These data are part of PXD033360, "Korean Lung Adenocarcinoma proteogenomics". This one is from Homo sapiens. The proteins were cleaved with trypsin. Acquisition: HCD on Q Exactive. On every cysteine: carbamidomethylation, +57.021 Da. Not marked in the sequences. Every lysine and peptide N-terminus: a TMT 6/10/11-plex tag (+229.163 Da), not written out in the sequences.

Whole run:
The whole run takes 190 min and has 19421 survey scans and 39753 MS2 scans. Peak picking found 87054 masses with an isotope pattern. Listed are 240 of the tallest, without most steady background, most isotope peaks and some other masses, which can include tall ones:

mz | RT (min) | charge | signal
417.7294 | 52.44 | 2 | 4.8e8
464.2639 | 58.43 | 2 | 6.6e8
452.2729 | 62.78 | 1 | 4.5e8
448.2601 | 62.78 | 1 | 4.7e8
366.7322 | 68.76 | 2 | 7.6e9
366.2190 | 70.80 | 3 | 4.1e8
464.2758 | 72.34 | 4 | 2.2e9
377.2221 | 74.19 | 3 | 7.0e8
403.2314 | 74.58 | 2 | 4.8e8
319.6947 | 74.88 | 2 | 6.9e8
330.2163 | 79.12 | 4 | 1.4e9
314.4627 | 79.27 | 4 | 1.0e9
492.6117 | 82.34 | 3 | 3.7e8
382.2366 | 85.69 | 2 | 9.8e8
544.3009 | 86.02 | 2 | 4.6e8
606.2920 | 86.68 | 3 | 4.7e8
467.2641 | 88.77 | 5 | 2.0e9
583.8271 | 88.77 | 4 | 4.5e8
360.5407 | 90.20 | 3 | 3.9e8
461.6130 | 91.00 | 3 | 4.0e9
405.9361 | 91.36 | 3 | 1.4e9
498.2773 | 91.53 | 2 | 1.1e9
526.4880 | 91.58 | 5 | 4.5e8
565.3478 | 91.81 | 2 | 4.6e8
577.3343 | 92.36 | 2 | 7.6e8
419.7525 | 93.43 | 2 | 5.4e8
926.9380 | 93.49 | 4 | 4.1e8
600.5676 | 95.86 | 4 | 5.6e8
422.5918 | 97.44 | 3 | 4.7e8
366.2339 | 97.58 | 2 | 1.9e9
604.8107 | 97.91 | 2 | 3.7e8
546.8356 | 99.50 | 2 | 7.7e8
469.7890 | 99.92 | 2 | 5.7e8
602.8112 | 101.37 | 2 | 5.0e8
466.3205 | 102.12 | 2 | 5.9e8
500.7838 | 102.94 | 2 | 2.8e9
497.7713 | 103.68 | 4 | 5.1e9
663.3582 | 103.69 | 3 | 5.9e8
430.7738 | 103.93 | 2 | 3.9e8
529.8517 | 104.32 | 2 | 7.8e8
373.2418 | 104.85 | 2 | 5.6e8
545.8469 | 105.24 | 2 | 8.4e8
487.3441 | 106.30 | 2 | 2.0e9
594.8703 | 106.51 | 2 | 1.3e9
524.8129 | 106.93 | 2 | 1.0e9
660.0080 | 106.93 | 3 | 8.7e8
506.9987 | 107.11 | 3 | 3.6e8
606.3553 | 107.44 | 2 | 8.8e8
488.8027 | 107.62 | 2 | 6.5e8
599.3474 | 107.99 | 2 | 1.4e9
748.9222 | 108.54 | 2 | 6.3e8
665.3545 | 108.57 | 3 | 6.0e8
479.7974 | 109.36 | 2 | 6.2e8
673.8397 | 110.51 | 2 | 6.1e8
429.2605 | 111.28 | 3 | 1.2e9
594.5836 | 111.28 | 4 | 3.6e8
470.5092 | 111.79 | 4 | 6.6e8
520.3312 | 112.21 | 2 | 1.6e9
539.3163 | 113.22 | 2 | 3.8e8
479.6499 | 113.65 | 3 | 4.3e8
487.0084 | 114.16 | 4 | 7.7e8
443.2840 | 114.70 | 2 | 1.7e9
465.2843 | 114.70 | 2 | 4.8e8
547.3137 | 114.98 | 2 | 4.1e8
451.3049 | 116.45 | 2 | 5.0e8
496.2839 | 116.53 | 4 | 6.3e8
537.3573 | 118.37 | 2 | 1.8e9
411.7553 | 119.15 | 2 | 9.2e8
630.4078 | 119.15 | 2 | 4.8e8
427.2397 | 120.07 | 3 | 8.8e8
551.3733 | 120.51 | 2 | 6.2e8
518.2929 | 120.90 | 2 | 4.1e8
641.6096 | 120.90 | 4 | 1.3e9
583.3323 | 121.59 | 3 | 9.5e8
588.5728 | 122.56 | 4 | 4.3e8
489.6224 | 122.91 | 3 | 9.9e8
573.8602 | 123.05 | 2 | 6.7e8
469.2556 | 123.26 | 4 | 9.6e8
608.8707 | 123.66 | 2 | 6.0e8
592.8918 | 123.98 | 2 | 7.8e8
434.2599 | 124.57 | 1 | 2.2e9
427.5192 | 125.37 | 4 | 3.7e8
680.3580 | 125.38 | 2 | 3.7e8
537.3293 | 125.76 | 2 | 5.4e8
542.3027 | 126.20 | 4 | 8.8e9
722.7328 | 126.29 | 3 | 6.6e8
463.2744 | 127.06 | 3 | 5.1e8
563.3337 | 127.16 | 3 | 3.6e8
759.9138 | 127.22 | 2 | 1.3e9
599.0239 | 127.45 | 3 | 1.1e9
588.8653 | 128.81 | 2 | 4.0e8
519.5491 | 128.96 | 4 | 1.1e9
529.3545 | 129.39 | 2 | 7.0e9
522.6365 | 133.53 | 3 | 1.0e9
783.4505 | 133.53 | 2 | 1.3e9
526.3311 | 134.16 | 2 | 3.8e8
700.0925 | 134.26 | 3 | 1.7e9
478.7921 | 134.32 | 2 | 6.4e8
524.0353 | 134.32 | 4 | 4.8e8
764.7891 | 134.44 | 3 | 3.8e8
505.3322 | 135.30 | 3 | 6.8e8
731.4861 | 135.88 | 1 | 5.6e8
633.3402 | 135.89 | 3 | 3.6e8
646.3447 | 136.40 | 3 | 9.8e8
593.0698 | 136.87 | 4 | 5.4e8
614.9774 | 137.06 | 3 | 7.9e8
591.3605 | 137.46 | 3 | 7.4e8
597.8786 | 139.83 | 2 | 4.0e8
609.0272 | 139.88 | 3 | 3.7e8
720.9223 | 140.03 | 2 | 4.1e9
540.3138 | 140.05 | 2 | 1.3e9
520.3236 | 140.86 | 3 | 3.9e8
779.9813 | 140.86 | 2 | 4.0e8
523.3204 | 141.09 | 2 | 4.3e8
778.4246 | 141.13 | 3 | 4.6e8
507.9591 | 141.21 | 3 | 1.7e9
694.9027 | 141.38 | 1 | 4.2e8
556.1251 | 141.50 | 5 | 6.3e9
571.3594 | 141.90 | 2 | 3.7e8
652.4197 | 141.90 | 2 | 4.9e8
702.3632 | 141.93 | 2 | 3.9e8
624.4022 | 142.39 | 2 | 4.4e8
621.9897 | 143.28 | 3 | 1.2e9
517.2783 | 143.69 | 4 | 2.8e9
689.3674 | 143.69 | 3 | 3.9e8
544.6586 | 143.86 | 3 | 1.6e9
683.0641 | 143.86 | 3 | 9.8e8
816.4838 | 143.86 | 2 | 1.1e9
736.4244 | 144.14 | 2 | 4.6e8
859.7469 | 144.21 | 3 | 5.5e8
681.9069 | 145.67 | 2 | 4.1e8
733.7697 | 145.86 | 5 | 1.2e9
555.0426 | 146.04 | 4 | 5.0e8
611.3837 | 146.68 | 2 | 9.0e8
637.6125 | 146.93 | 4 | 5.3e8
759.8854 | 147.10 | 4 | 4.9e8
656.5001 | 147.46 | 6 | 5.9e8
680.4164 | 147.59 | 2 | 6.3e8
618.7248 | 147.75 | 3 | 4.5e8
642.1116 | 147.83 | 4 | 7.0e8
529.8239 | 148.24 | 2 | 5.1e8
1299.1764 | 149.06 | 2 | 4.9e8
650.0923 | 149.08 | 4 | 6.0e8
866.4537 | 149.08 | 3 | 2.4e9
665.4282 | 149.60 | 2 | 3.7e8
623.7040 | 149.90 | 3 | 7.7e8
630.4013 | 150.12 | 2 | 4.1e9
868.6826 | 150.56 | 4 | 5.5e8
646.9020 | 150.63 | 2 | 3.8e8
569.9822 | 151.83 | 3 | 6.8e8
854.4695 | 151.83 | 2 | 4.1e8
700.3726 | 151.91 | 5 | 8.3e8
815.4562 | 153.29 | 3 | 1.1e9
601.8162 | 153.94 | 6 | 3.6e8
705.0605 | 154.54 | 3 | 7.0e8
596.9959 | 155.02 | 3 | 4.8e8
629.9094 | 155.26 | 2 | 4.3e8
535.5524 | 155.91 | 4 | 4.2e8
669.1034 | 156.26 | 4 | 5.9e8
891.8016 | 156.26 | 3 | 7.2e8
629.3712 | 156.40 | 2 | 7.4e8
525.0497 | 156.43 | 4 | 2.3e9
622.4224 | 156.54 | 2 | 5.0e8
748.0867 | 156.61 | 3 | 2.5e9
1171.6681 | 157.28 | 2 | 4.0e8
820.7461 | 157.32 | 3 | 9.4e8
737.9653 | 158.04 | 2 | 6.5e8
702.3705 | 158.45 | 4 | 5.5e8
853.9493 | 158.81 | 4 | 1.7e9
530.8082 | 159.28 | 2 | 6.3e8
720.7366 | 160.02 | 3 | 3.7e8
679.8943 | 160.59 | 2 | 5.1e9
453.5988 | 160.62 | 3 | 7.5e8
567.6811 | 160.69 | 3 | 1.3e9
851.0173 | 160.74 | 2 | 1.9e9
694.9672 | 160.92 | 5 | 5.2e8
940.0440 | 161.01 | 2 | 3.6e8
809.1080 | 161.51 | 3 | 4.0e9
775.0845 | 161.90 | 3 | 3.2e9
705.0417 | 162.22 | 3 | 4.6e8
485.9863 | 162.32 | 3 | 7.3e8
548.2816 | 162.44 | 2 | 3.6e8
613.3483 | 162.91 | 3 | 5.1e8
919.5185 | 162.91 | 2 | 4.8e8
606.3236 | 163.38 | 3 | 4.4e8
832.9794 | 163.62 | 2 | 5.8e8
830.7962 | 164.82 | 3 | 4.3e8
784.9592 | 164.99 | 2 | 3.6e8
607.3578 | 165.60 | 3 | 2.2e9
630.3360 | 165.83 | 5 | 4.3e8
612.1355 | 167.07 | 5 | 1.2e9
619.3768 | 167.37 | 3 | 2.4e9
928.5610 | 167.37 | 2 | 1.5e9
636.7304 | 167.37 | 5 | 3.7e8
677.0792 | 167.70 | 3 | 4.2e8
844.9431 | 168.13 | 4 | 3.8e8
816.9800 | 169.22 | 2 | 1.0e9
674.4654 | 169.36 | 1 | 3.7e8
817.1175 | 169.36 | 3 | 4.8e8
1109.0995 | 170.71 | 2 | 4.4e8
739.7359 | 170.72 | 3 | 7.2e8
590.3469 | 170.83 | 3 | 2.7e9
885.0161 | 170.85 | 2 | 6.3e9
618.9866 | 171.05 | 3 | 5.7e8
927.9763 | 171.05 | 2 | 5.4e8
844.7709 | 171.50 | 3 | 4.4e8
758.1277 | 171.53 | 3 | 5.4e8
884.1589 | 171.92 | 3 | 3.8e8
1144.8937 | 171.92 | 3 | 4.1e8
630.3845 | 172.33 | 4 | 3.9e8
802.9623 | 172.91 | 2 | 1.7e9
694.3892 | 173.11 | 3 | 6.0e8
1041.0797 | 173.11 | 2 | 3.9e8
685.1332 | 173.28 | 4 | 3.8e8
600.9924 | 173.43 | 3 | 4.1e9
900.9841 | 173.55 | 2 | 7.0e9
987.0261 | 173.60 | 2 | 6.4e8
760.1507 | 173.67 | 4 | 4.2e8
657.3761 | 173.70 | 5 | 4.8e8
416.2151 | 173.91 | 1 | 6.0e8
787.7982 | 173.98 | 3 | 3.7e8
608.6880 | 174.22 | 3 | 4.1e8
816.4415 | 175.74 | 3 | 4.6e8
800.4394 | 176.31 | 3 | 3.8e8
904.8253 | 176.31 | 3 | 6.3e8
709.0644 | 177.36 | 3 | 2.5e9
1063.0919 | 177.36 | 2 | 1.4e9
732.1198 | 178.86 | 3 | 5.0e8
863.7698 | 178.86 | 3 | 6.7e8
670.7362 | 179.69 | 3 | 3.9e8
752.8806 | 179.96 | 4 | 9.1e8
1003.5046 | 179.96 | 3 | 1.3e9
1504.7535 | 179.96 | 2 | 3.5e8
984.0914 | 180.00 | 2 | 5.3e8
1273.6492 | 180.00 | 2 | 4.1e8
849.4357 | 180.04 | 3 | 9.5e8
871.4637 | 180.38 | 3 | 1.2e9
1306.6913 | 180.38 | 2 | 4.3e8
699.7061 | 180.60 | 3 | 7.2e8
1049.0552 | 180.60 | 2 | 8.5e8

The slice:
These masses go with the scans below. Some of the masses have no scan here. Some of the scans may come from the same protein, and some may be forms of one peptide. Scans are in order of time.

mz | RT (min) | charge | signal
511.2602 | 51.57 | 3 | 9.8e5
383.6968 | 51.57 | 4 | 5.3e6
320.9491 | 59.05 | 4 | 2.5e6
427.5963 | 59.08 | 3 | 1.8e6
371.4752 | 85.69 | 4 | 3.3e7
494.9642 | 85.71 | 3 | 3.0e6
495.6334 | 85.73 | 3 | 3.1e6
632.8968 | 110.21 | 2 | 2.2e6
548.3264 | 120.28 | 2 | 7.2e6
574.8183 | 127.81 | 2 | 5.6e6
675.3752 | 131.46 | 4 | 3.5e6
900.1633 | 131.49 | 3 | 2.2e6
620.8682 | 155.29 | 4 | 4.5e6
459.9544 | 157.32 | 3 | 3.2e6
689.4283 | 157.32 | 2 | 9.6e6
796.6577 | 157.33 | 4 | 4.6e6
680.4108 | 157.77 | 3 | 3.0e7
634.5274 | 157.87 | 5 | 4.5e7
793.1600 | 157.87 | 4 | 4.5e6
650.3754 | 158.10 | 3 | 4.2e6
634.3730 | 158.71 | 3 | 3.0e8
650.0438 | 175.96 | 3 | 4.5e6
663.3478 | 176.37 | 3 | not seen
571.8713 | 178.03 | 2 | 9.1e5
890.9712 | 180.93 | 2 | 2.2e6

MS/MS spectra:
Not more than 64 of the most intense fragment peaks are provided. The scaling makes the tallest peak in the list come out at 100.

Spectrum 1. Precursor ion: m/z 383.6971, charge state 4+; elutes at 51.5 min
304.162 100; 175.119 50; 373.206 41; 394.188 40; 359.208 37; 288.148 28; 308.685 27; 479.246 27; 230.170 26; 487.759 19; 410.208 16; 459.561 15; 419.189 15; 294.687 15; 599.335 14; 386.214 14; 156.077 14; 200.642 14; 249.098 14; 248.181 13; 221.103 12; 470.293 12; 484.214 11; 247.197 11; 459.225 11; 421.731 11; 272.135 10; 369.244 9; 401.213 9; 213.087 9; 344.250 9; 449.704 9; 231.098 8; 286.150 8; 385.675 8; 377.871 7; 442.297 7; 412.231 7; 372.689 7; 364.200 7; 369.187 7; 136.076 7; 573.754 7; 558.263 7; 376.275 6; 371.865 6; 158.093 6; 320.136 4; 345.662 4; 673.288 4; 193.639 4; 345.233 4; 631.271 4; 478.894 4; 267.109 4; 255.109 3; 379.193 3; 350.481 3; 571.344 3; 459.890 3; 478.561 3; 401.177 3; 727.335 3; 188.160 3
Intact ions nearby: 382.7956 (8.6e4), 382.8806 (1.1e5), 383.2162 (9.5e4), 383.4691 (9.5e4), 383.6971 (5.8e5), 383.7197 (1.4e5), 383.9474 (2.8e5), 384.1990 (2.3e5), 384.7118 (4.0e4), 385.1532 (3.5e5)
Marked peaks:
mz,ion
175.119,y1
304.162,y2
419.189,y3
288.148,y4^2+
345.662,y5^2+
394.188,y6^2+
573.754,y9^2+
193.639,b1^2+
308.685,b3^2+
373.206,b4^2+
421.731,b5^2+
479.246,b6^2+
371.865,b7^3+
410.208,b8^3+
158.093,y1-NH3
286.150,y2-H2O
401.177,y3-H2O
558.263,y4-NH3
673.288,y5-NH3
385.675,y6-NH3^2+
449.704,y7-H2O^2+
470.293,b2-NH3
599.335,b3-NH3
364.200,b4-H2O^2+
379.193,prec-H2O^4+
213.087,PD internal
231.098,TE internal
272.135,DR internal
369.187,PDR internal
484.214,PDRD internal
230.170,intact tag
Putative peptide: RTEEPDRDER, very high, 99%
From: Luc7-like protein 3 (LUC7L3, O95232)

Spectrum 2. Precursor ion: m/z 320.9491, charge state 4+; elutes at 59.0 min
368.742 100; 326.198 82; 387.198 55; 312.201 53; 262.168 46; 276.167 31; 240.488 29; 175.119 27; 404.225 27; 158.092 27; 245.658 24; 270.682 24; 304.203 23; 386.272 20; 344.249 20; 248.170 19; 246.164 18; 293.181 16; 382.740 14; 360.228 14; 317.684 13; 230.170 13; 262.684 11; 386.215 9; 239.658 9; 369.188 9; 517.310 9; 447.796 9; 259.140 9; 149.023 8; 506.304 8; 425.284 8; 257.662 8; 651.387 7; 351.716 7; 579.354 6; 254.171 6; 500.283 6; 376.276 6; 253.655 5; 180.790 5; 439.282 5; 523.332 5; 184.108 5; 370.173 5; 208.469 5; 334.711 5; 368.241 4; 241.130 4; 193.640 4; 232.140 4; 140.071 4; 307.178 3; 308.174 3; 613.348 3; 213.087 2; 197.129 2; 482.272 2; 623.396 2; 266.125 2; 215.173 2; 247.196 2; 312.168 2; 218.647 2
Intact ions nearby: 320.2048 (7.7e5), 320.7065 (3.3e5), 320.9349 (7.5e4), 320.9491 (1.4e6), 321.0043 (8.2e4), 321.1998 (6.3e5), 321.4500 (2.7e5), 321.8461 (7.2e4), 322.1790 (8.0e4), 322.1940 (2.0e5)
Marked peaks:
mz,ion
175.119,y1
276.167,y2
404.225,y3
517.310,y4
386.272,b1
193.640,b1^2+
523.332,b2
262.168,b2^2+
651.387,b3
326.198,b3^2+
382.740,b4^2+
439.282,b5^2+
158.092,y1-NH3
259.140,y2-NH3
386.215,y3-H2O
387.198,y3-NH3
500.283,y4-NH3
506.304,b2-NH3
253.655,b2-NH3^2+
317.684,b3-NH3^2+
623.396,a3
266.125,HQ internal
230.170,intact tag
Putative peptide: RHQILQTR, very high, 99%
From: Pulmonary surfactant-associated protein A1 (SFTPA1, Q8IWL2) (or a close relative)

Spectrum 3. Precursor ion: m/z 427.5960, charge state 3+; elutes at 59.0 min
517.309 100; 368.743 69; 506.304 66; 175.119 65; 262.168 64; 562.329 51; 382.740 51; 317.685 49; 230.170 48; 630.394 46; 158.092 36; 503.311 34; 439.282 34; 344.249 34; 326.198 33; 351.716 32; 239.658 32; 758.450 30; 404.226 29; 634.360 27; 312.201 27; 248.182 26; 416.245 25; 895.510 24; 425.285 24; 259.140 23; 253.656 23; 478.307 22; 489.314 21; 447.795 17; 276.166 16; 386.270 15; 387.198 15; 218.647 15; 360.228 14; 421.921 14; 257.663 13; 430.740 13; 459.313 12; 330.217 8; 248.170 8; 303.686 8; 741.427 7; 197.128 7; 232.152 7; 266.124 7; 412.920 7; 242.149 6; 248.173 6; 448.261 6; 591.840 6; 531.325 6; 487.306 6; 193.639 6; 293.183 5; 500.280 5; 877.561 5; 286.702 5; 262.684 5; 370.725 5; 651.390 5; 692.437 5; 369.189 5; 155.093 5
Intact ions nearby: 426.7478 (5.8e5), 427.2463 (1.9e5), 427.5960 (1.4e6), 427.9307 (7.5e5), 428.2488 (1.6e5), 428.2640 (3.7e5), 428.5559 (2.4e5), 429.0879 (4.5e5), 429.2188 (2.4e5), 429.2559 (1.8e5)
The same neutral mass as scan 2, in a different charge state and at about the same time. Shared peaks include that scan's b3, b3^2+, b4^2+, b5^2+, y1, y2, y3 and y4.
Marked peaks:
mz,ion
175.119,y1
276.166,y2
404.226,y3
517.309,y4
630.394,y5
758.450,y6
895.510,y7
448.261,y7^2+
386.270,b1
193.639,b1^2+
262.168,b2^2+
651.390,b3
326.198,b3^2+
382.740,b4^2+
877.561,b5
439.282,b5^2+
503.311,b6^2+
158.092,y1-NH3
259.140,y2-NH3
387.198,y3-NH3
500.280,y4-NH3
741.427,y6-NH3
370.725,y6-H2O^2+
506.304,b2-NH3
253.656,b2-NH3^2+
634.360,b3-NH3
317.685,b3-NH3^2+
421.921,prec-NH3^3+
242.149,QI internal
266.124,HQ internal
230.170,intact tag
Putative peptide: RHQILQTR, very high, 99%
From: Pulmonary surfactant-associated protein A1 (SFTPA1, Q8IWL2) (or a close relative)

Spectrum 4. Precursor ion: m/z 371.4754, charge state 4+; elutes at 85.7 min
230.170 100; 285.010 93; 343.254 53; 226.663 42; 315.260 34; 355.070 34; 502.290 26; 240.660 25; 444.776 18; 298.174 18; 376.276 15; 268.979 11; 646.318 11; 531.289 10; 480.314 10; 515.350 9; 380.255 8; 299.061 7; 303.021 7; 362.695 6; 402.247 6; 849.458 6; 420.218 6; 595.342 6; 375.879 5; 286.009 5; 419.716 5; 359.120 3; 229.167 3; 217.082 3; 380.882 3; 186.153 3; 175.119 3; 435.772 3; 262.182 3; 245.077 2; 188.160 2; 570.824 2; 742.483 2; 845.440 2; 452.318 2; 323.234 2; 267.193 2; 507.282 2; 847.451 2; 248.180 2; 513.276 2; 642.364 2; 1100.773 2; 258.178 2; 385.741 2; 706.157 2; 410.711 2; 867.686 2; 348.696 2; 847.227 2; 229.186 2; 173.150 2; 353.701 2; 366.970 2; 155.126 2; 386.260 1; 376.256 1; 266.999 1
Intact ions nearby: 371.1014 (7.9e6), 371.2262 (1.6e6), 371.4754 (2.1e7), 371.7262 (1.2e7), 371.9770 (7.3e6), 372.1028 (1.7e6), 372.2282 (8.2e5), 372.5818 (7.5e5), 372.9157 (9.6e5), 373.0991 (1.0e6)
Marked peaks:
mz,ion
376.276,y1
323.234,y3^2+
380.255,y4^2+
444.776,y5^2+
502.290,y6^2+
570.824,y7^2+
380.882,y7^3+
343.254,b1
480.314,b2
240.660,b2^2+
595.342,b3
298.174,b3^2+
362.695,b4^2+
419.716,b5^2+
515.350,y2-NH3
258.178,y2-NH3^2+
742.483,y4-NH3
435.772,y5-H2O^2+
410.711,b5-H2O^2+
315.260,a1
452.318,a2
366.970,prec-H2O^4+
359.120,DEN internal
513.276,ENLR internal
230.170,intact tag
420.218,b5^2+ isotope
Putative peptide: IHDENLRK, very high, 99%
From: Luc7-like protein 3 (LUC7L3, O95232)

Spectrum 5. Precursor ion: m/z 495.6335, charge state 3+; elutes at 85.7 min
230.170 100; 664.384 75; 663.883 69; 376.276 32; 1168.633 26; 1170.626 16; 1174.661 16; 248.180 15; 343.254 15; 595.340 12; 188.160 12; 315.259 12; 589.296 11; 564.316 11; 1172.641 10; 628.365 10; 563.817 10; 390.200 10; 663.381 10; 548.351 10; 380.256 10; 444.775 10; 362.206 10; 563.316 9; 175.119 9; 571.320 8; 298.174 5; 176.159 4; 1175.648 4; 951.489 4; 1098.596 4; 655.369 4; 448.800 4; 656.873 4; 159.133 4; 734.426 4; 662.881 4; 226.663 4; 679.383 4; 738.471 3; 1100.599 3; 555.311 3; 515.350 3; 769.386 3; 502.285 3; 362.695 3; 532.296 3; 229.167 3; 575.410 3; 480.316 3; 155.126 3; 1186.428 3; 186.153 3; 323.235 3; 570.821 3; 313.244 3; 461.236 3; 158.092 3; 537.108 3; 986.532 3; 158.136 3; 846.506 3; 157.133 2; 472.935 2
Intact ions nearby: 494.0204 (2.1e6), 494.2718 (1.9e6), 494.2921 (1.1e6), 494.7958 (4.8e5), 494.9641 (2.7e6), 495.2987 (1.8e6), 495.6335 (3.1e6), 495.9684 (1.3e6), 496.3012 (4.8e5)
Marked peaks:
mz,ion
376.276,y1
323.235,y3^2+
380.256,y4^2+
444.775,y5^2+
502.285,y6^2+
570.821,y7^2+
343.254,b1
480.316,b2
595.340,b3
298.174,b3^2+
362.695,b4^2+
515.350,y2-NH3
315.259,a1
230.170,intact tag
571.320,y7^2+ isotope
Putative peptide: IHDENLRK picked at isotope +2, very high, 99%
From: Luc7-like protein 3 (LUC7L3, O95232)

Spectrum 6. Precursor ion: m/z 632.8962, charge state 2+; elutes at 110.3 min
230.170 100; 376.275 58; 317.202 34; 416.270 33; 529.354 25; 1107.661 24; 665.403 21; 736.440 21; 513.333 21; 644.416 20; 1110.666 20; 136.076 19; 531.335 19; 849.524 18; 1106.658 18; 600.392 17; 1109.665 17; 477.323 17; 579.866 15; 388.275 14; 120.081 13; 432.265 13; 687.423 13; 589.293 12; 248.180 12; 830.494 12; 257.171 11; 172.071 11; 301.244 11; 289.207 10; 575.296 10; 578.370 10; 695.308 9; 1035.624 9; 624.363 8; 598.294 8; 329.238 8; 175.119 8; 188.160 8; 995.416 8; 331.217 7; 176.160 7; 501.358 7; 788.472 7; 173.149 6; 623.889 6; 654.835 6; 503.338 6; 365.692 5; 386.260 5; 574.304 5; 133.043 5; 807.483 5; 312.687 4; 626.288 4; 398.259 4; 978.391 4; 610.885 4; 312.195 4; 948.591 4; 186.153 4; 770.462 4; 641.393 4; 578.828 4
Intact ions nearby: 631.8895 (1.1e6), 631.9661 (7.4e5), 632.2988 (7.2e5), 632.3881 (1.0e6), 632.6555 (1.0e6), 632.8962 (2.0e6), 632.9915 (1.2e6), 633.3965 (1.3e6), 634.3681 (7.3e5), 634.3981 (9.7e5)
Marked peaks:
mz,ion
376.275,y1
477.323,y2
578.370,y3
665.403,y4
736.440,y5
849.524,y6
948.591,y7
317.202,b1
416.270,b2
529.354,b3
600.392,b4
687.423,b5
788.472,b6
398.259,b2-H2O
770.462,b6-H2O
289.207,a1
388.275,a2
501.358,a3
623.889,prec-H2O^2+
230.170,intact tag
Putative peptide: SVLASTTK, very high, 99%
From: Mitotic deacetylase-associated SANT domain protein (MIDEAS, Q6PJG2)

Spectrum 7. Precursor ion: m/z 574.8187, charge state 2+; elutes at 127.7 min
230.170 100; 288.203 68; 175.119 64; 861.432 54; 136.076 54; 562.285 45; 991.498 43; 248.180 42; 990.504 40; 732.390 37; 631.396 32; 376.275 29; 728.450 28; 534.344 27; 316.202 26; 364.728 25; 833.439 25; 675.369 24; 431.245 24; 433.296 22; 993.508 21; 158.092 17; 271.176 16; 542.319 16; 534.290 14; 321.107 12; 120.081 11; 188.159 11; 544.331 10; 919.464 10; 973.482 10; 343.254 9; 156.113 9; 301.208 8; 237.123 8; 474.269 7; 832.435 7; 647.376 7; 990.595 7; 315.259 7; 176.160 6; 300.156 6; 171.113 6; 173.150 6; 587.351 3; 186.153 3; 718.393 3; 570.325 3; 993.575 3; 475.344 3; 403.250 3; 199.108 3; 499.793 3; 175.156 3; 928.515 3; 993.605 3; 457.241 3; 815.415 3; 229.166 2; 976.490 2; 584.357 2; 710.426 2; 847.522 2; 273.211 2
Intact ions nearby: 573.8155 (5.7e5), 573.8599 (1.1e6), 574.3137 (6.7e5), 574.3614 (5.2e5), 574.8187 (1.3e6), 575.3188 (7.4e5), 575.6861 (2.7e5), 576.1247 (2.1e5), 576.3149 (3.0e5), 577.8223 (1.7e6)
Marked peaks:
mz,ion
175.119,y1
288.203,y2
474.269,y4
587.351,y5
718.393,y6
832.435,y7
431.245,b2
562.285,b3
675.369,b4
732.390,b5
861.432,b6
158.092,y1-NH3
271.176,y2-NH3
457.241,y4-NH3
570.325,y5-NH3
815.415,y7-NH3
403.250,a2
534.290,a3
647.376,a4
833.439,a6
300.156,LGE internal
230.170,intact tag
Putative peptide: SNMLGELR, very high, 99%
From: Vacuolar protein sorting-associated protein 35 (VPS35, Q96QK1)

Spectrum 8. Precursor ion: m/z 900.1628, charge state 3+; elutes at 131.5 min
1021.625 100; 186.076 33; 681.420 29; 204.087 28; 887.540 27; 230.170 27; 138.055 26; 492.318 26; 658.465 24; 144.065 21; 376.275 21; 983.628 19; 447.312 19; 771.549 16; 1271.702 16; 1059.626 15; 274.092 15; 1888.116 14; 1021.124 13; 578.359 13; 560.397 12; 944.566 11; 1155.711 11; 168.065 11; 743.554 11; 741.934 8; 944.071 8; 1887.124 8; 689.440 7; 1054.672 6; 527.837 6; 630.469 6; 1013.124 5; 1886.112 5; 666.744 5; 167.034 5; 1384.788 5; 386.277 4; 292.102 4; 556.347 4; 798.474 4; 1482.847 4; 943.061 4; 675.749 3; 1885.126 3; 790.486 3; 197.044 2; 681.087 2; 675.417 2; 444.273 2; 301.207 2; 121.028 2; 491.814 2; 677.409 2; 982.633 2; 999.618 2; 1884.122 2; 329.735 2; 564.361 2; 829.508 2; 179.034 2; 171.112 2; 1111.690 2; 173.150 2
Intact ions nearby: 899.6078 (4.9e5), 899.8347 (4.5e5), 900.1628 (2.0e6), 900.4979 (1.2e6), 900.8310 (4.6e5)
Marked peaks:
mz,ion
376.275,y1
447.312,y2
560.397,y3
689.440,y4
790.486,y5
887.540,y6
444.273,y6^2+
1059.626,y8
1271.702,y10
1384.788,y11
301.207,b1
658.465,b2
329.735,b2^2+
771.549,b3
386.277,b3^2+
983.628,b5
492.318,b5^2+
1054.672,b6
527.837,b6^2+
1155.711,b7
578.359,b7^2+
677.409,b9^2+
1482.847,b10
741.934,b10^2+
798.474,b11^2+
630.469,a2
743.554,a3
138.055,oxonium HexNAc fragment
144.065,oxonium HexNAc fragment
168.065,oxonium HexNAc-2H2O
186.076,oxonium HexNAc-H2O
204.087,oxonium HexNAc
274.092,oxonium NeuAc-H2O
292.102,oxonium NeuAc
681.420,Y0^3+
1021.625,Y0^2+
230.170,intact tag
Putative peptide: AKLPDATPTELAK, carrying O-linked sugar of composition HexNAc1Hex1NeuAc1 (+656.228 Da) at an undetermined site, high, 90%
From: Vitamin D-binding protein (GC, P02774)

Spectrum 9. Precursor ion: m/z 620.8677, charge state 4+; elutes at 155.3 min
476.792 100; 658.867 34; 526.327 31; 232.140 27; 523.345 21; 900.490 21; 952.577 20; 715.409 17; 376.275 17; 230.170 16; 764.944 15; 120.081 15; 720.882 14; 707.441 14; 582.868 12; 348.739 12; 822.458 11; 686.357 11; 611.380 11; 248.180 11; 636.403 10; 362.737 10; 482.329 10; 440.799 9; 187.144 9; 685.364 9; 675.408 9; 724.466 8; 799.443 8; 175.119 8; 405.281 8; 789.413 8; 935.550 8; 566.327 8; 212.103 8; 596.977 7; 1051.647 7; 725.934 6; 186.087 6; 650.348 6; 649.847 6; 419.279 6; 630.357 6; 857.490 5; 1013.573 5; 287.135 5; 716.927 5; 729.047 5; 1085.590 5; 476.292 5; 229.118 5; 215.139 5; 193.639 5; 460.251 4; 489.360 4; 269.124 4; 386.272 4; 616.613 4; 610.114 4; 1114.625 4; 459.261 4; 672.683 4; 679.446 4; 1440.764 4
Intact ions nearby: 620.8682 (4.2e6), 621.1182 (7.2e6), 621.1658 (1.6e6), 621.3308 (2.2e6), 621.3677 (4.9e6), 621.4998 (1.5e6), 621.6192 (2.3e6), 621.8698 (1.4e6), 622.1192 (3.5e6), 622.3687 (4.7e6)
Marked peaks:
mz,ion
175.119,y1
232.140,y2
460.251,y4
459.261,y8^2+
566.327,y10^2+
630.357,y11^2+
658.867,y12^2+
715.409,y13^2+
764.944,y14^2+
822.458,y15^2+
386.272,b1
193.639,b1^2+
724.466,b5
362.737,b5^2+
419.279,b6^2+
952.577,b7
476.792,b7^2+
1051.647,b8
526.327,b8^2+
582.868,b9^2+
611.380,b10^2+
675.408,b11^2+
725.934,b12^2+
686.357,y6-NH3
799.443,y7-NH3
900.490,y8-NH3
1013.573,y9-NH3
1114.625,y10-NH3
650.348,y12-NH3^2+
482.329,b2-NH3
636.403,b4-NH3
935.550,b7-NH3
716.927,b12-H2O^2+
616.613,prec-NH3^4+
186.087,GQ internal
187.144,TI-CO internal
215.139,TI internal
229.118,ID internal
269.124,GQT-H2O internal
287.135,GQT internal
230.170,intact tag
Putative peptide: RLPGAIDVIGQTITISRVEGR, very high, 99%
From: Pre-mRNA 3'-end-processing factor FIP1 (FIP1L1, Q6UN15)

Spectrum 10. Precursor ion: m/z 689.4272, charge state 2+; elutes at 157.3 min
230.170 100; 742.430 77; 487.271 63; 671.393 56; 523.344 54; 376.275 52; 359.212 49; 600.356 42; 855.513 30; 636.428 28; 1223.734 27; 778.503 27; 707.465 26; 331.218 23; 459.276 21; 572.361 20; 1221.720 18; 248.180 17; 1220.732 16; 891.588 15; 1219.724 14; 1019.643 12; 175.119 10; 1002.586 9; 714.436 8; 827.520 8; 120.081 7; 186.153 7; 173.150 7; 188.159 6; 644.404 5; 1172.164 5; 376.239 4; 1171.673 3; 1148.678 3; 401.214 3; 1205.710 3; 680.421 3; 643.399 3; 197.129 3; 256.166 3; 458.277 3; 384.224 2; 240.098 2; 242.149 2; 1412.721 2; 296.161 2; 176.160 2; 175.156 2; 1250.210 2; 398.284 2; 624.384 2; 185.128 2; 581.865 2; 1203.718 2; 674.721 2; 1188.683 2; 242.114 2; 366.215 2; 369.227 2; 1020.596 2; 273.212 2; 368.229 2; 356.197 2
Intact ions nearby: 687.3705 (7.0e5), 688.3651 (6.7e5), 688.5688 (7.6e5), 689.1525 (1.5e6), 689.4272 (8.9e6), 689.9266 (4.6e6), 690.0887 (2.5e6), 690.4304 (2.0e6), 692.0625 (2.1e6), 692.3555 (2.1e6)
Marked peaks:
mz,ion
376.275,y1
523.344,y2
636.428,y3
707.465,y4
778.503,y5
891.588,y6
1019.643,y7
359.212,b1
487.271,b2
600.356,b3
671.393,b4
742.430,b5
855.513,b6
1002.586,b7
331.218,a1
459.276,a2
572.361,a3
643.399,a4
714.436,a5
827.520,a6
680.421,prec-H2O^2+
185.128,LA internal
242.149,QL internal
256.166,LAA internal
384.224,QLAA internal
120.081,immonium F
230.170,intact tag
Putative peptide: EQLAAIFK, very high, 99%
From: Matrix-remodeling-associated protein 7 (MXRA7, P84157)

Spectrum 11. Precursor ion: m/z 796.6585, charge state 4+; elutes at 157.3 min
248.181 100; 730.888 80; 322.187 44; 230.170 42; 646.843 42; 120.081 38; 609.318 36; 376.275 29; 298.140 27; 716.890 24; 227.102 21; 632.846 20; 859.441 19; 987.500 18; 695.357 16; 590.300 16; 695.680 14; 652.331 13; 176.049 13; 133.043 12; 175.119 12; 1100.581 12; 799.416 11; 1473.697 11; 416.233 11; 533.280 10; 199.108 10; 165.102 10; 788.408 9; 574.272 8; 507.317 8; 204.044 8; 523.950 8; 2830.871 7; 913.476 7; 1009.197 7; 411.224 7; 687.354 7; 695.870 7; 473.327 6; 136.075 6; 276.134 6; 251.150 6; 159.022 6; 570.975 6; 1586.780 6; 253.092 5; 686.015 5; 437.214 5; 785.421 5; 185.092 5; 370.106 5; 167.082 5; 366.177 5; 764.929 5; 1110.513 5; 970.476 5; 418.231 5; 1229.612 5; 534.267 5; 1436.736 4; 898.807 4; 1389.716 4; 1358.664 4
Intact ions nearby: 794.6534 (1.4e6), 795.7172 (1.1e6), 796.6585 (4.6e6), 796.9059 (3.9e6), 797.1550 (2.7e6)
Marked peaks:
mz,ion
175.119,y1
322.187,y2
437.214,y3
574.272,y4
687.354,y5
788.408,y6
859.441,y7
987.500,y8
1100.581,y9
1358.664,y11
1473.697,y12
1586.780,y13
416.233,b2
590.300,b10^2+
646.843,b11^2+
730.888,b13^2+
799.416,b14^2+
533.280,b14^3+
570.975,b15^3+
913.476,b16^2+
609.318,b16^3+
652.331,b17^3+
970.476,y8-NH3
199.108,EP-CO internal
227.102,EP internal
251.150,HL internal
253.092,HD internal
366.177,HLD internal
534.267,PAHLD internal
120.081,immonium F
230.170,intact tag
Putative peptide: GEPGERGPP(ox)GLPAHLDEELQATLHDFR, very low, 35%; or GEP(ox)GERGPPGLPAHLDEELQATLHDFR, very low, 35%
From: Pulmonary surfactant-associated protein A1 (SFTPA1, Q8IWL2), if the peptide is right

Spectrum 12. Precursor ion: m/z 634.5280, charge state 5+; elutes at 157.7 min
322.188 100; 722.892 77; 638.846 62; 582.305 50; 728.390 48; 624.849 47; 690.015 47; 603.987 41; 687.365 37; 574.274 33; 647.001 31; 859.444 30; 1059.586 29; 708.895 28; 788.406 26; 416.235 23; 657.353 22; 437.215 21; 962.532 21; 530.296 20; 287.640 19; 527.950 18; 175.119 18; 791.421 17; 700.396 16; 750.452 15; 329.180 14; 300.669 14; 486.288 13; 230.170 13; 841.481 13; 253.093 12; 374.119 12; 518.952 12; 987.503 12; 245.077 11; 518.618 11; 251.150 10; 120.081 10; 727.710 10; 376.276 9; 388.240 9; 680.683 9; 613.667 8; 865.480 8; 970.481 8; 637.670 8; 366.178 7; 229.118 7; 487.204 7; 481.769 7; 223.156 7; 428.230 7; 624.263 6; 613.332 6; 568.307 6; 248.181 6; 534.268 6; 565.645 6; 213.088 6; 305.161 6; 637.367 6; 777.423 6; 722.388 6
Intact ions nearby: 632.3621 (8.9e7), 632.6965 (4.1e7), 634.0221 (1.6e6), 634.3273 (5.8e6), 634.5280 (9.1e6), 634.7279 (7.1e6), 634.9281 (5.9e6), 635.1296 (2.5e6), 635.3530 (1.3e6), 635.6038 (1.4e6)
Marked peaks:
mz,ion
175.119,y1
322.188,y2
437.215,y3
574.274,y4
287.640,y4^2+
687.365,y5
788.406,y6
859.444,y7
987.503,y8
416.235,b2
428.230,b6^2+
582.305,b10^2+
638.846,b11^2+
722.892,b13^2+
791.421,b14^2+
527.950,b14^3+
565.645,b15^3+
603.987,b16^3+
647.001,b17^3+
690.015,b18^3+
727.710,b19^3+
305.161,y2-NH3
970.481,y8-NH3
388.240,a2
223.156,HL-CO internal
229.118,LD internal
245.077,DE internal
251.150,HL internal
253.093,HD internal
366.178,HLD internal
374.119,DEE internal
487.204,LDEE internal
534.268,PAHLD internal
120.081,immonium F
230.170,intact tag
Putative peptide: GEPGERGPPGLPAHLDEELQATLHDFR picked at isotope +1, very high, 99%
From: Pulmonary surfactant-associated protein A1 (SFTPA1, Q8IWL2)

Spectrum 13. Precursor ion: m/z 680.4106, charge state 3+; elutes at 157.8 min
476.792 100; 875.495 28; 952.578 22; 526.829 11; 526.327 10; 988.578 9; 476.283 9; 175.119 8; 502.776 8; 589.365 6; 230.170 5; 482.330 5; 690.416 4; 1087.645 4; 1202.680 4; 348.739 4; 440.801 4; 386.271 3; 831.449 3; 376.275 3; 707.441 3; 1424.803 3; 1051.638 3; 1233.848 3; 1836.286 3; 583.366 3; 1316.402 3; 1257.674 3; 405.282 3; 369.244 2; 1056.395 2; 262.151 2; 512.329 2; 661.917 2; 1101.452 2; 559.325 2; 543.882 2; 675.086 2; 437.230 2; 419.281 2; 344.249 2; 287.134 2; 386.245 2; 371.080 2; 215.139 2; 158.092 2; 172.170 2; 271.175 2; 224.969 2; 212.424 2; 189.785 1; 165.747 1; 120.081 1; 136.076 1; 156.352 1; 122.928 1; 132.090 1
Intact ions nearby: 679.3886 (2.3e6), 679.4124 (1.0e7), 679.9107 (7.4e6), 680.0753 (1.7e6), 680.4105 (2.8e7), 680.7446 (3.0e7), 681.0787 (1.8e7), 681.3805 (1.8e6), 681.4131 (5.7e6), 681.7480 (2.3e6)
Compared with scan 9, the neutral mass is about 441.23 Da lighter. Recurring here: scan 9's b1, b6^2+, b7, b7^2+, b8, b8^2+ and y1.
Marked peaks:
mz,ion
175.119,y1
262.151,y2
476.283,y4
589.365,y5
690.416,y6
875.495,y8
988.578,y9
1087.645,y10
1202.680,y11
386.271,b1
419.281,b6^2+
952.578,b7
476.792,b7^2+
1051.638,b8
526.327,b8^2+
158.092,y1-NH3
482.330,b2-NH3
707.441,b5-NH3
215.139,TI internal
287.134,GQT internal
230.170,intact tag
526.829,b8^2+ isotope
Putative peptide: RLPGAIDVIGQTITISR, very high, 99%
From: Pre-mRNA 3'-end-processing factor FIP1 (FIP1L1, Q6UN15)

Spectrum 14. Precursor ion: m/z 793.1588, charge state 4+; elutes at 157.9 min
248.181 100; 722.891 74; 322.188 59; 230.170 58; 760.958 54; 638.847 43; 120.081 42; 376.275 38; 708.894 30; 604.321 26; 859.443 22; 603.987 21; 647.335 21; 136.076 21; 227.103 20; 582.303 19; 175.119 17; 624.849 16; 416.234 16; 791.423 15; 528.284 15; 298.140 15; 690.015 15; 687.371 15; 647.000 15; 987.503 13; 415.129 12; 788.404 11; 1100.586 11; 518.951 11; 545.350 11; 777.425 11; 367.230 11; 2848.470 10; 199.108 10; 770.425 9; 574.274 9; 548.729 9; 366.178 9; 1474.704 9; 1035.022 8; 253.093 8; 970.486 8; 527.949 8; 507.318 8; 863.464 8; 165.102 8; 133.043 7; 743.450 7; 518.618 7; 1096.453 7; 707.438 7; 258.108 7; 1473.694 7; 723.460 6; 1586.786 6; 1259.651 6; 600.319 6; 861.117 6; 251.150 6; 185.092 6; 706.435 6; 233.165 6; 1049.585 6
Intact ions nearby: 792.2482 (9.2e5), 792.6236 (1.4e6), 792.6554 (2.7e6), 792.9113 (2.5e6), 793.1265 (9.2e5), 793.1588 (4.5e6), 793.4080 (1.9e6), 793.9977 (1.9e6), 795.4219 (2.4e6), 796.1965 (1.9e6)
Marked peaks:
mz,ion
175.119,y1
322.188,y2
574.274,y4
788.404,y6
859.443,y7
987.503,y8
1100.586,y9
1473.694,y12
1586.786,y13
416.234,b2
582.303,b10^2+
638.847,b11^2+
687.371,b12^2+
722.891,b13^2+
791.423,b14^2+
527.949,b14^3+
603.987,b16^3+
647.000,b17^3+
690.015,b18^3+
1259.651,b11-NH3
199.108,EP-CO internal
227.103,EP internal
251.150,HL internal
253.093,HD internal
366.178,HLD internal
120.081,immonium F
230.170,intact tag
528.284,b14^3+ isotope
604.321,b16^3+ isotope
647.335,b17^3+ isotope
1474.704,y12 isotope
Putative peptide: GEPGERGPPGLPAHLDEELQATLHDFR picked at isotope +2, very high, 99%
From: Pulmonary surfactant-associated protein A1 (SFTPA1, Q8IWL2)

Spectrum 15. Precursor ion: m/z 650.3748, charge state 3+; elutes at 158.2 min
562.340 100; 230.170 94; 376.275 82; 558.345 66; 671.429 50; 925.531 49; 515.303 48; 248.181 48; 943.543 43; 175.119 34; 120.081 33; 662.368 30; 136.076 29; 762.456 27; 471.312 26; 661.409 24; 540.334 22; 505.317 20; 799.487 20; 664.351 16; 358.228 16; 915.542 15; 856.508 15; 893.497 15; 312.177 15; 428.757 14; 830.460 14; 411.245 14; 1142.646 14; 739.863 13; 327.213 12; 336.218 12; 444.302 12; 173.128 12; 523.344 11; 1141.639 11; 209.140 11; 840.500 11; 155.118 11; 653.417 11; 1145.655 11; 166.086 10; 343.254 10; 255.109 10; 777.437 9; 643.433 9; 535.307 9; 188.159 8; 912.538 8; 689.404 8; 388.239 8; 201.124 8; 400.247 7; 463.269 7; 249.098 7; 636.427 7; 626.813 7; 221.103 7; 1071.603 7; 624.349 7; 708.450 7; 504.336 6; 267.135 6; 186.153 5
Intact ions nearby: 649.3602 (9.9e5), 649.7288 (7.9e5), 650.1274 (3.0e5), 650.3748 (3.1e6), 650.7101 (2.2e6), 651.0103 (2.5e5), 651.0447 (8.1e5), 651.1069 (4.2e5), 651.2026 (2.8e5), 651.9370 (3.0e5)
Marked peaks:
mz,ion
376.275,y1
505.317,y2
562.340,y3
661.409,y4
762.456,y5
893.497,y6
358.228,b2
471.312,b3
558.345,b4
671.429,b5
799.487,b6
856.508,b7
943.543,b8
540.334,b4-H2O
653.417,b5-H2O
925.531,b8-H2O
643.433,a5
915.542,a8
173.128,LS-CO internal
201.124,LS internal
230.170,intact tag
Putative peptide: GALSLQGSIMTVGEK, very high, 99%
From: Pulmonary surfactant-associated protein A1 (SFTPA1, Q8IWL2) (or a close relative)

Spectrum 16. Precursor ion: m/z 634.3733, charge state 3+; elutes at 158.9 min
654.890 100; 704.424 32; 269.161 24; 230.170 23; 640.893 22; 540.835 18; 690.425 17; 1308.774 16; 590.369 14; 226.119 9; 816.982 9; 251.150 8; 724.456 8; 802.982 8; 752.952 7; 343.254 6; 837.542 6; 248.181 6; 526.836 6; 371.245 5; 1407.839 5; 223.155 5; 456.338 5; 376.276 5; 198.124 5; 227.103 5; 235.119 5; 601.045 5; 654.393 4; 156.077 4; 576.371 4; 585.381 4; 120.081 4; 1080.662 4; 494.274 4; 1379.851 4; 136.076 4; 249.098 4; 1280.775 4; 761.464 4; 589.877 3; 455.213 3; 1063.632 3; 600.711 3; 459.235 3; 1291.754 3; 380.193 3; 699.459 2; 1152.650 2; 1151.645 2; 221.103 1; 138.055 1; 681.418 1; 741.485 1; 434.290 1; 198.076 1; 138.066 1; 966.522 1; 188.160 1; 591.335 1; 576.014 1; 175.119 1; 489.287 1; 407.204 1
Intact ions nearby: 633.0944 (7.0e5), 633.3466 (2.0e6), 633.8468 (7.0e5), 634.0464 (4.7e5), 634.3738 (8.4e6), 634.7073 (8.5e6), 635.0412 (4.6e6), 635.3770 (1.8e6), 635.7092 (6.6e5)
Marked peaks:
mz,ion
269.161,y2
494.274,y4
343.254,b1
456.338,b2
585.381,b3
741.485,b4
371.245,b4^2+
1080.662,b7
540.835,b7^2+
590.369,b8^2+
1308.774,b9
654.890,b9^2+
1407.839,b10
704.424,b10^2+
752.952,b11^2+
816.982,b12^2+
251.150,y2-H2O
380.193,y3-NH3
724.456,b4-NH3
837.542,b5-NH3
1063.632,b7-NH3
1291.754,b9-NH3
1280.775,a9
1379.851,a10
198.124,PQ-CO internal
226.119,PQ internal
227.103,PE internal
455.213,PEVE internal
230.170,intact tag
Putative peptide: LLERLPEVEVPQHL, very high, 99%
From: Nucleobindin-1 (NUCB1, Q02818)

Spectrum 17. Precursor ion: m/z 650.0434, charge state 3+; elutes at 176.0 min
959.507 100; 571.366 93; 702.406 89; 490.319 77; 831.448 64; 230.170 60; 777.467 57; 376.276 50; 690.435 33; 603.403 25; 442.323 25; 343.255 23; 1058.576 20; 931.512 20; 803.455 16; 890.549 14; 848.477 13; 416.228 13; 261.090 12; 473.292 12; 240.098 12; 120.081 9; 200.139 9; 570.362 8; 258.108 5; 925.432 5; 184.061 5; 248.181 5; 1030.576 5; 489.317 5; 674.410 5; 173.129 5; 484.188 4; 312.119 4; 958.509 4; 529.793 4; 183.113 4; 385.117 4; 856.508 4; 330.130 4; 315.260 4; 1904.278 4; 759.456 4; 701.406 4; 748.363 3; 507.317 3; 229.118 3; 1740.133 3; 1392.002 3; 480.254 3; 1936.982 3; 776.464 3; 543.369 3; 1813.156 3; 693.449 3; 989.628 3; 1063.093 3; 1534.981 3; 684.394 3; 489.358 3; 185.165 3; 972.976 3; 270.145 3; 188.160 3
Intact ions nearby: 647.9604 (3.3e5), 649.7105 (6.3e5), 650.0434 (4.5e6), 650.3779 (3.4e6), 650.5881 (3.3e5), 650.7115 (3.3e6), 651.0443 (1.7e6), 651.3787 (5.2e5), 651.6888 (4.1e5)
Marked peaks:
mz,ion
376.276,y1
490.319,y2
603.403,y3
690.435,y4
777.467,y5
890.549,y6
989.628,y7
343.255,b1
442.323,b2
571.366,b3
702.406,b4
831.448,b5
959.507,b6
1058.576,b7
473.292,y2-NH3
759.456,y5-H2O
684.394,b4-H2O
315.260,a1
543.369,a3
674.410,a4
803.455,a5
931.512,a6
1030.576,a7
229.118,VE internal
240.098,EQ-H2O internal
258.108,EQ internal
261.090,EM internal
230.170,intact tag
Putative peptide: LVEMEQVLSSLNK, very high, 99%
From: ABC-type organic anion transporter ABCA8 (ABCA8, O94911)

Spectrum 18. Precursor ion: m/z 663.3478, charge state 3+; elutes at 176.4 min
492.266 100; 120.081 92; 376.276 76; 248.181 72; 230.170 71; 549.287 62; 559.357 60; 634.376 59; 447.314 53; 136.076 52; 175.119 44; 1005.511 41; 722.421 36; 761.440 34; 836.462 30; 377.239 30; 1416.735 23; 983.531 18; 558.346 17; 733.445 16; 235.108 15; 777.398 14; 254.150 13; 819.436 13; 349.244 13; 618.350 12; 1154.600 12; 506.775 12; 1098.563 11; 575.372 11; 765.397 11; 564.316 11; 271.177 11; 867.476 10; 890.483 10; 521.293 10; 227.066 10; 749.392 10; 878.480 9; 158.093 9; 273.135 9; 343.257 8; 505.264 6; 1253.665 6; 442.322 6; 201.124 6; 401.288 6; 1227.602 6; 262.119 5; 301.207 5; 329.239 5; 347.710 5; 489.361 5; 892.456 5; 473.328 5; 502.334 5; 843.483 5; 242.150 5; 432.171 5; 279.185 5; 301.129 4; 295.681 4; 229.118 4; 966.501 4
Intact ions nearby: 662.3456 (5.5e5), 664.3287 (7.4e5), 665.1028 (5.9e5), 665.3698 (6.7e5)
Marked peaks:
mz,ion
175.119,y1
401.288,y3
502.334,y4
559.357,y5
722.421,y6
836.462,y7
983.531,y8
1098.563,y9
1227.602,y10
377.239,b1
492.266,b2
549.287,b3
761.440,b5
890.483,b6
1005.511,b7
158.093,y1-NH3
271.177,y2-NH3
819.436,y7-NH3
966.501,y8-NH3
349.244,a1
521.293,a3
733.445,a5
201.124,VE-CO internal
229.118,VE internal
262.119,FN internal
120.081,immonium F
136.076,immonium Y
230.170,intact tag
Putative peptide: FN(deam)GIVEDFNYGTLLR, very high, 99%
From: Protein PBDC1 (PBDC1, Q9BVG4)

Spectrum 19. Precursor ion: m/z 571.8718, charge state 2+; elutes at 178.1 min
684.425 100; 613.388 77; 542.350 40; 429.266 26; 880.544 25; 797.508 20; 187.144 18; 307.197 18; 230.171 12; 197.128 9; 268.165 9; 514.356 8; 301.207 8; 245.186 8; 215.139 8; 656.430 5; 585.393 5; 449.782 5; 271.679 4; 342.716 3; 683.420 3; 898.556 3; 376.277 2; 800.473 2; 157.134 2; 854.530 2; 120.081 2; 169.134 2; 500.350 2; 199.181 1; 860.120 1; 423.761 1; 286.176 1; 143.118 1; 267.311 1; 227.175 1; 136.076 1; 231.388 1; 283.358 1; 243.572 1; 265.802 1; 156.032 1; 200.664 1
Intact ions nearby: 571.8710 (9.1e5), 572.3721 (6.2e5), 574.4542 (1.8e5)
Marked peaks:
mz,ion
245.186,y2
301.207,b1
429.266,b2
542.350,b3
613.388,b4
684.425,b5
797.508,b6
898.556,b7
227.175,y2-H2O
880.544,b7-H2O
514.356,a3
585.393,a4
656.430,a5
187.144,IT-CO internal
197.128,IT-H2O internal
215.139,IT internal
268.165,AIT-H2O internal
286.176,AIT internal
230.171,intact tag
Putative peptide: AQLAAITLI, very high, 99%
From: Vacuolar protein sorting-associated protein 35 (VPS35, Q96QK1)

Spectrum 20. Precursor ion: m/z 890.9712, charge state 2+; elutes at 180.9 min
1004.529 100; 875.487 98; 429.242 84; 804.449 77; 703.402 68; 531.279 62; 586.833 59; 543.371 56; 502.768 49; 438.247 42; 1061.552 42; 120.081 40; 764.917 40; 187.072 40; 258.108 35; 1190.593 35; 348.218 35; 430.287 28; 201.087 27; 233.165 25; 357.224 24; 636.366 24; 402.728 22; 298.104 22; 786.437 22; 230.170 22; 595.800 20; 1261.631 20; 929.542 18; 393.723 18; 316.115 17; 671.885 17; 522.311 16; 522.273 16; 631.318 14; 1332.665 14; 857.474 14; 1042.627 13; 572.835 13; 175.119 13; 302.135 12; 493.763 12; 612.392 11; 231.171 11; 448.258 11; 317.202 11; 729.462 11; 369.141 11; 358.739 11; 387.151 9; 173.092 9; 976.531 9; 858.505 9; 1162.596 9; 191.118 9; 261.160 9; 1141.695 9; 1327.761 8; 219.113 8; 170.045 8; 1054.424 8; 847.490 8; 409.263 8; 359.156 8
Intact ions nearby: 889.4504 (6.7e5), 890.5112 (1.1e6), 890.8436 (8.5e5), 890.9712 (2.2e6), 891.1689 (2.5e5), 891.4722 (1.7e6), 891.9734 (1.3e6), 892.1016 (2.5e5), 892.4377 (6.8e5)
Marked peaks:
mz,ion
231.171,y2
317.202,b1
430.287,b2
543.371,b3
703.402,b4
804.449,b5
875.487,b6
1004.529,b7
1061.552,b8
1190.593,b9
1261.631,b10
1332.665,b11
786.437,b5-H2O
857.474,b6-H2O
847.490,a6
976.531,a7
1162.596,a9
258.108,AEG internal
298.104,EGE-H2O internal
302.135,TAE internal
316.115,EGE internal
359.156,TAEG internal
387.151,AEGE internal
120.081,immonium F
230.170,intact tag
Putative peptide: SLLCTAEGEAAAFLV, very high, 99%
From: Carbonic anhydrase 13 (CA13, Q8N1Q1)

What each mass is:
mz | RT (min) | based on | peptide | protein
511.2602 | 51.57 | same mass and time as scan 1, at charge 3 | RTEEPDRDER | LUC7L3
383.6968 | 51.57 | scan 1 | RTEEPDRDER | LUC7L3
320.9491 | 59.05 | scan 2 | RHQILQTR | SFTPA1 (or a close relative)
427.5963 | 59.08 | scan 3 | RHQILQTR | SFTPA1 (or a close relative)
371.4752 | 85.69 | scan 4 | IHDENLRK | LUC7L3
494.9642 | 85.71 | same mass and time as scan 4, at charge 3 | IHDENLRK | LUC7L3
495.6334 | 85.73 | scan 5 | IHDENLRK picked at isotope +2 | LUC7L3
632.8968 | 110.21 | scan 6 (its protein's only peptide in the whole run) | SVLASTTK | MIDEAS (rests on one peptide)
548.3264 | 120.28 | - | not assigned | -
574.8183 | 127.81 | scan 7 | SNMLGELR | VPS35
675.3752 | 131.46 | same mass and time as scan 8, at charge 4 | AKLPDATPTELAK and O-linked sugar of composition HexNAc1Hex1NeuAc1 (+656.228 Da), position not fixed by the fragments | GC
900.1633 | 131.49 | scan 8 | AKLPDATPTELAK and O-linked sugar of composition HexNAc1Hex1NeuAc1 (+656.228 Da), position not fixed by the fragments | GC
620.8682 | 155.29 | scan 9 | RLPGAIDVIGQTITISRVEGR | FIP1L1
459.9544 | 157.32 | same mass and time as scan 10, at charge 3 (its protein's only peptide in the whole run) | EQLAAIFK | MXRA7 (rests on one peptide)
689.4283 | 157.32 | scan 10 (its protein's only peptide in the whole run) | EQLAAIFK | MXRA7 (rests on one peptide)
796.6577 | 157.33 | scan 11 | GEPGERGPP(ox)GLPAHLDEELQATLHDFR (only a guess) | SFTPA1, if the peptide is right
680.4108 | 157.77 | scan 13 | RLPGAIDVIGQTITISR | FIP1L1
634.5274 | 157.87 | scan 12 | GEPGERGPPGLPAHLDEELQATLHDFR picked at isotope +1 | SFTPA1
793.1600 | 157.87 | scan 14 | GEPGERGPPGLPAHLDEELQATLHDFR picked at isotope +2 | SFTPA1
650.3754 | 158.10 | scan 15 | GALSLQGSIMTVGEK | SFTPA1 (or a close relative)
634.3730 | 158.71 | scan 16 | LLERLPEVEVPQHL | NUCB1
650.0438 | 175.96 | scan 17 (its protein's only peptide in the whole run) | LVEMEQVLSSLNK | ABCA8 (rests on one peptide)
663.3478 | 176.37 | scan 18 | FN(deam)GIVEDFNYGTLLR | PBDC1
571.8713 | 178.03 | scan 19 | AQLAAITLI | VPS35
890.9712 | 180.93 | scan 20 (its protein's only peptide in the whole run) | SLLCTAEGEAAAFLV | CA13 (rests on one peptide)

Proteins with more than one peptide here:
- Scans 1, 4 and 5: 2 peptides of Luc7-like protein 3 (LUC7L3, O95232). These scans cover residues 61-68 and 237-246 of its 432 residues.
- Scans 2, 3, 12, 14 and 15: 3 peptides of Pulmonary surfactant-associated protein A1 (SFTPA1, Q8IWL2). These scans cover residues 89-137 of its 248 residues. 2 of the peptides could also come from a close relative. Scan 11 may belong here too.
- Scans 7 and 19: 2 peptides of Vacuolar protein sorting-associated protein 35 (VPS35, Q96QK1). These scans cover residues 47-54 and 623-631 of its 796 residues.
- Scans 9 and 13: 2 peptides of Pre-mRNA 3'-end-processing factor FIP1 (FIP1L1, Q6UN15). These scans cover residues 309-329 of its 594 residues.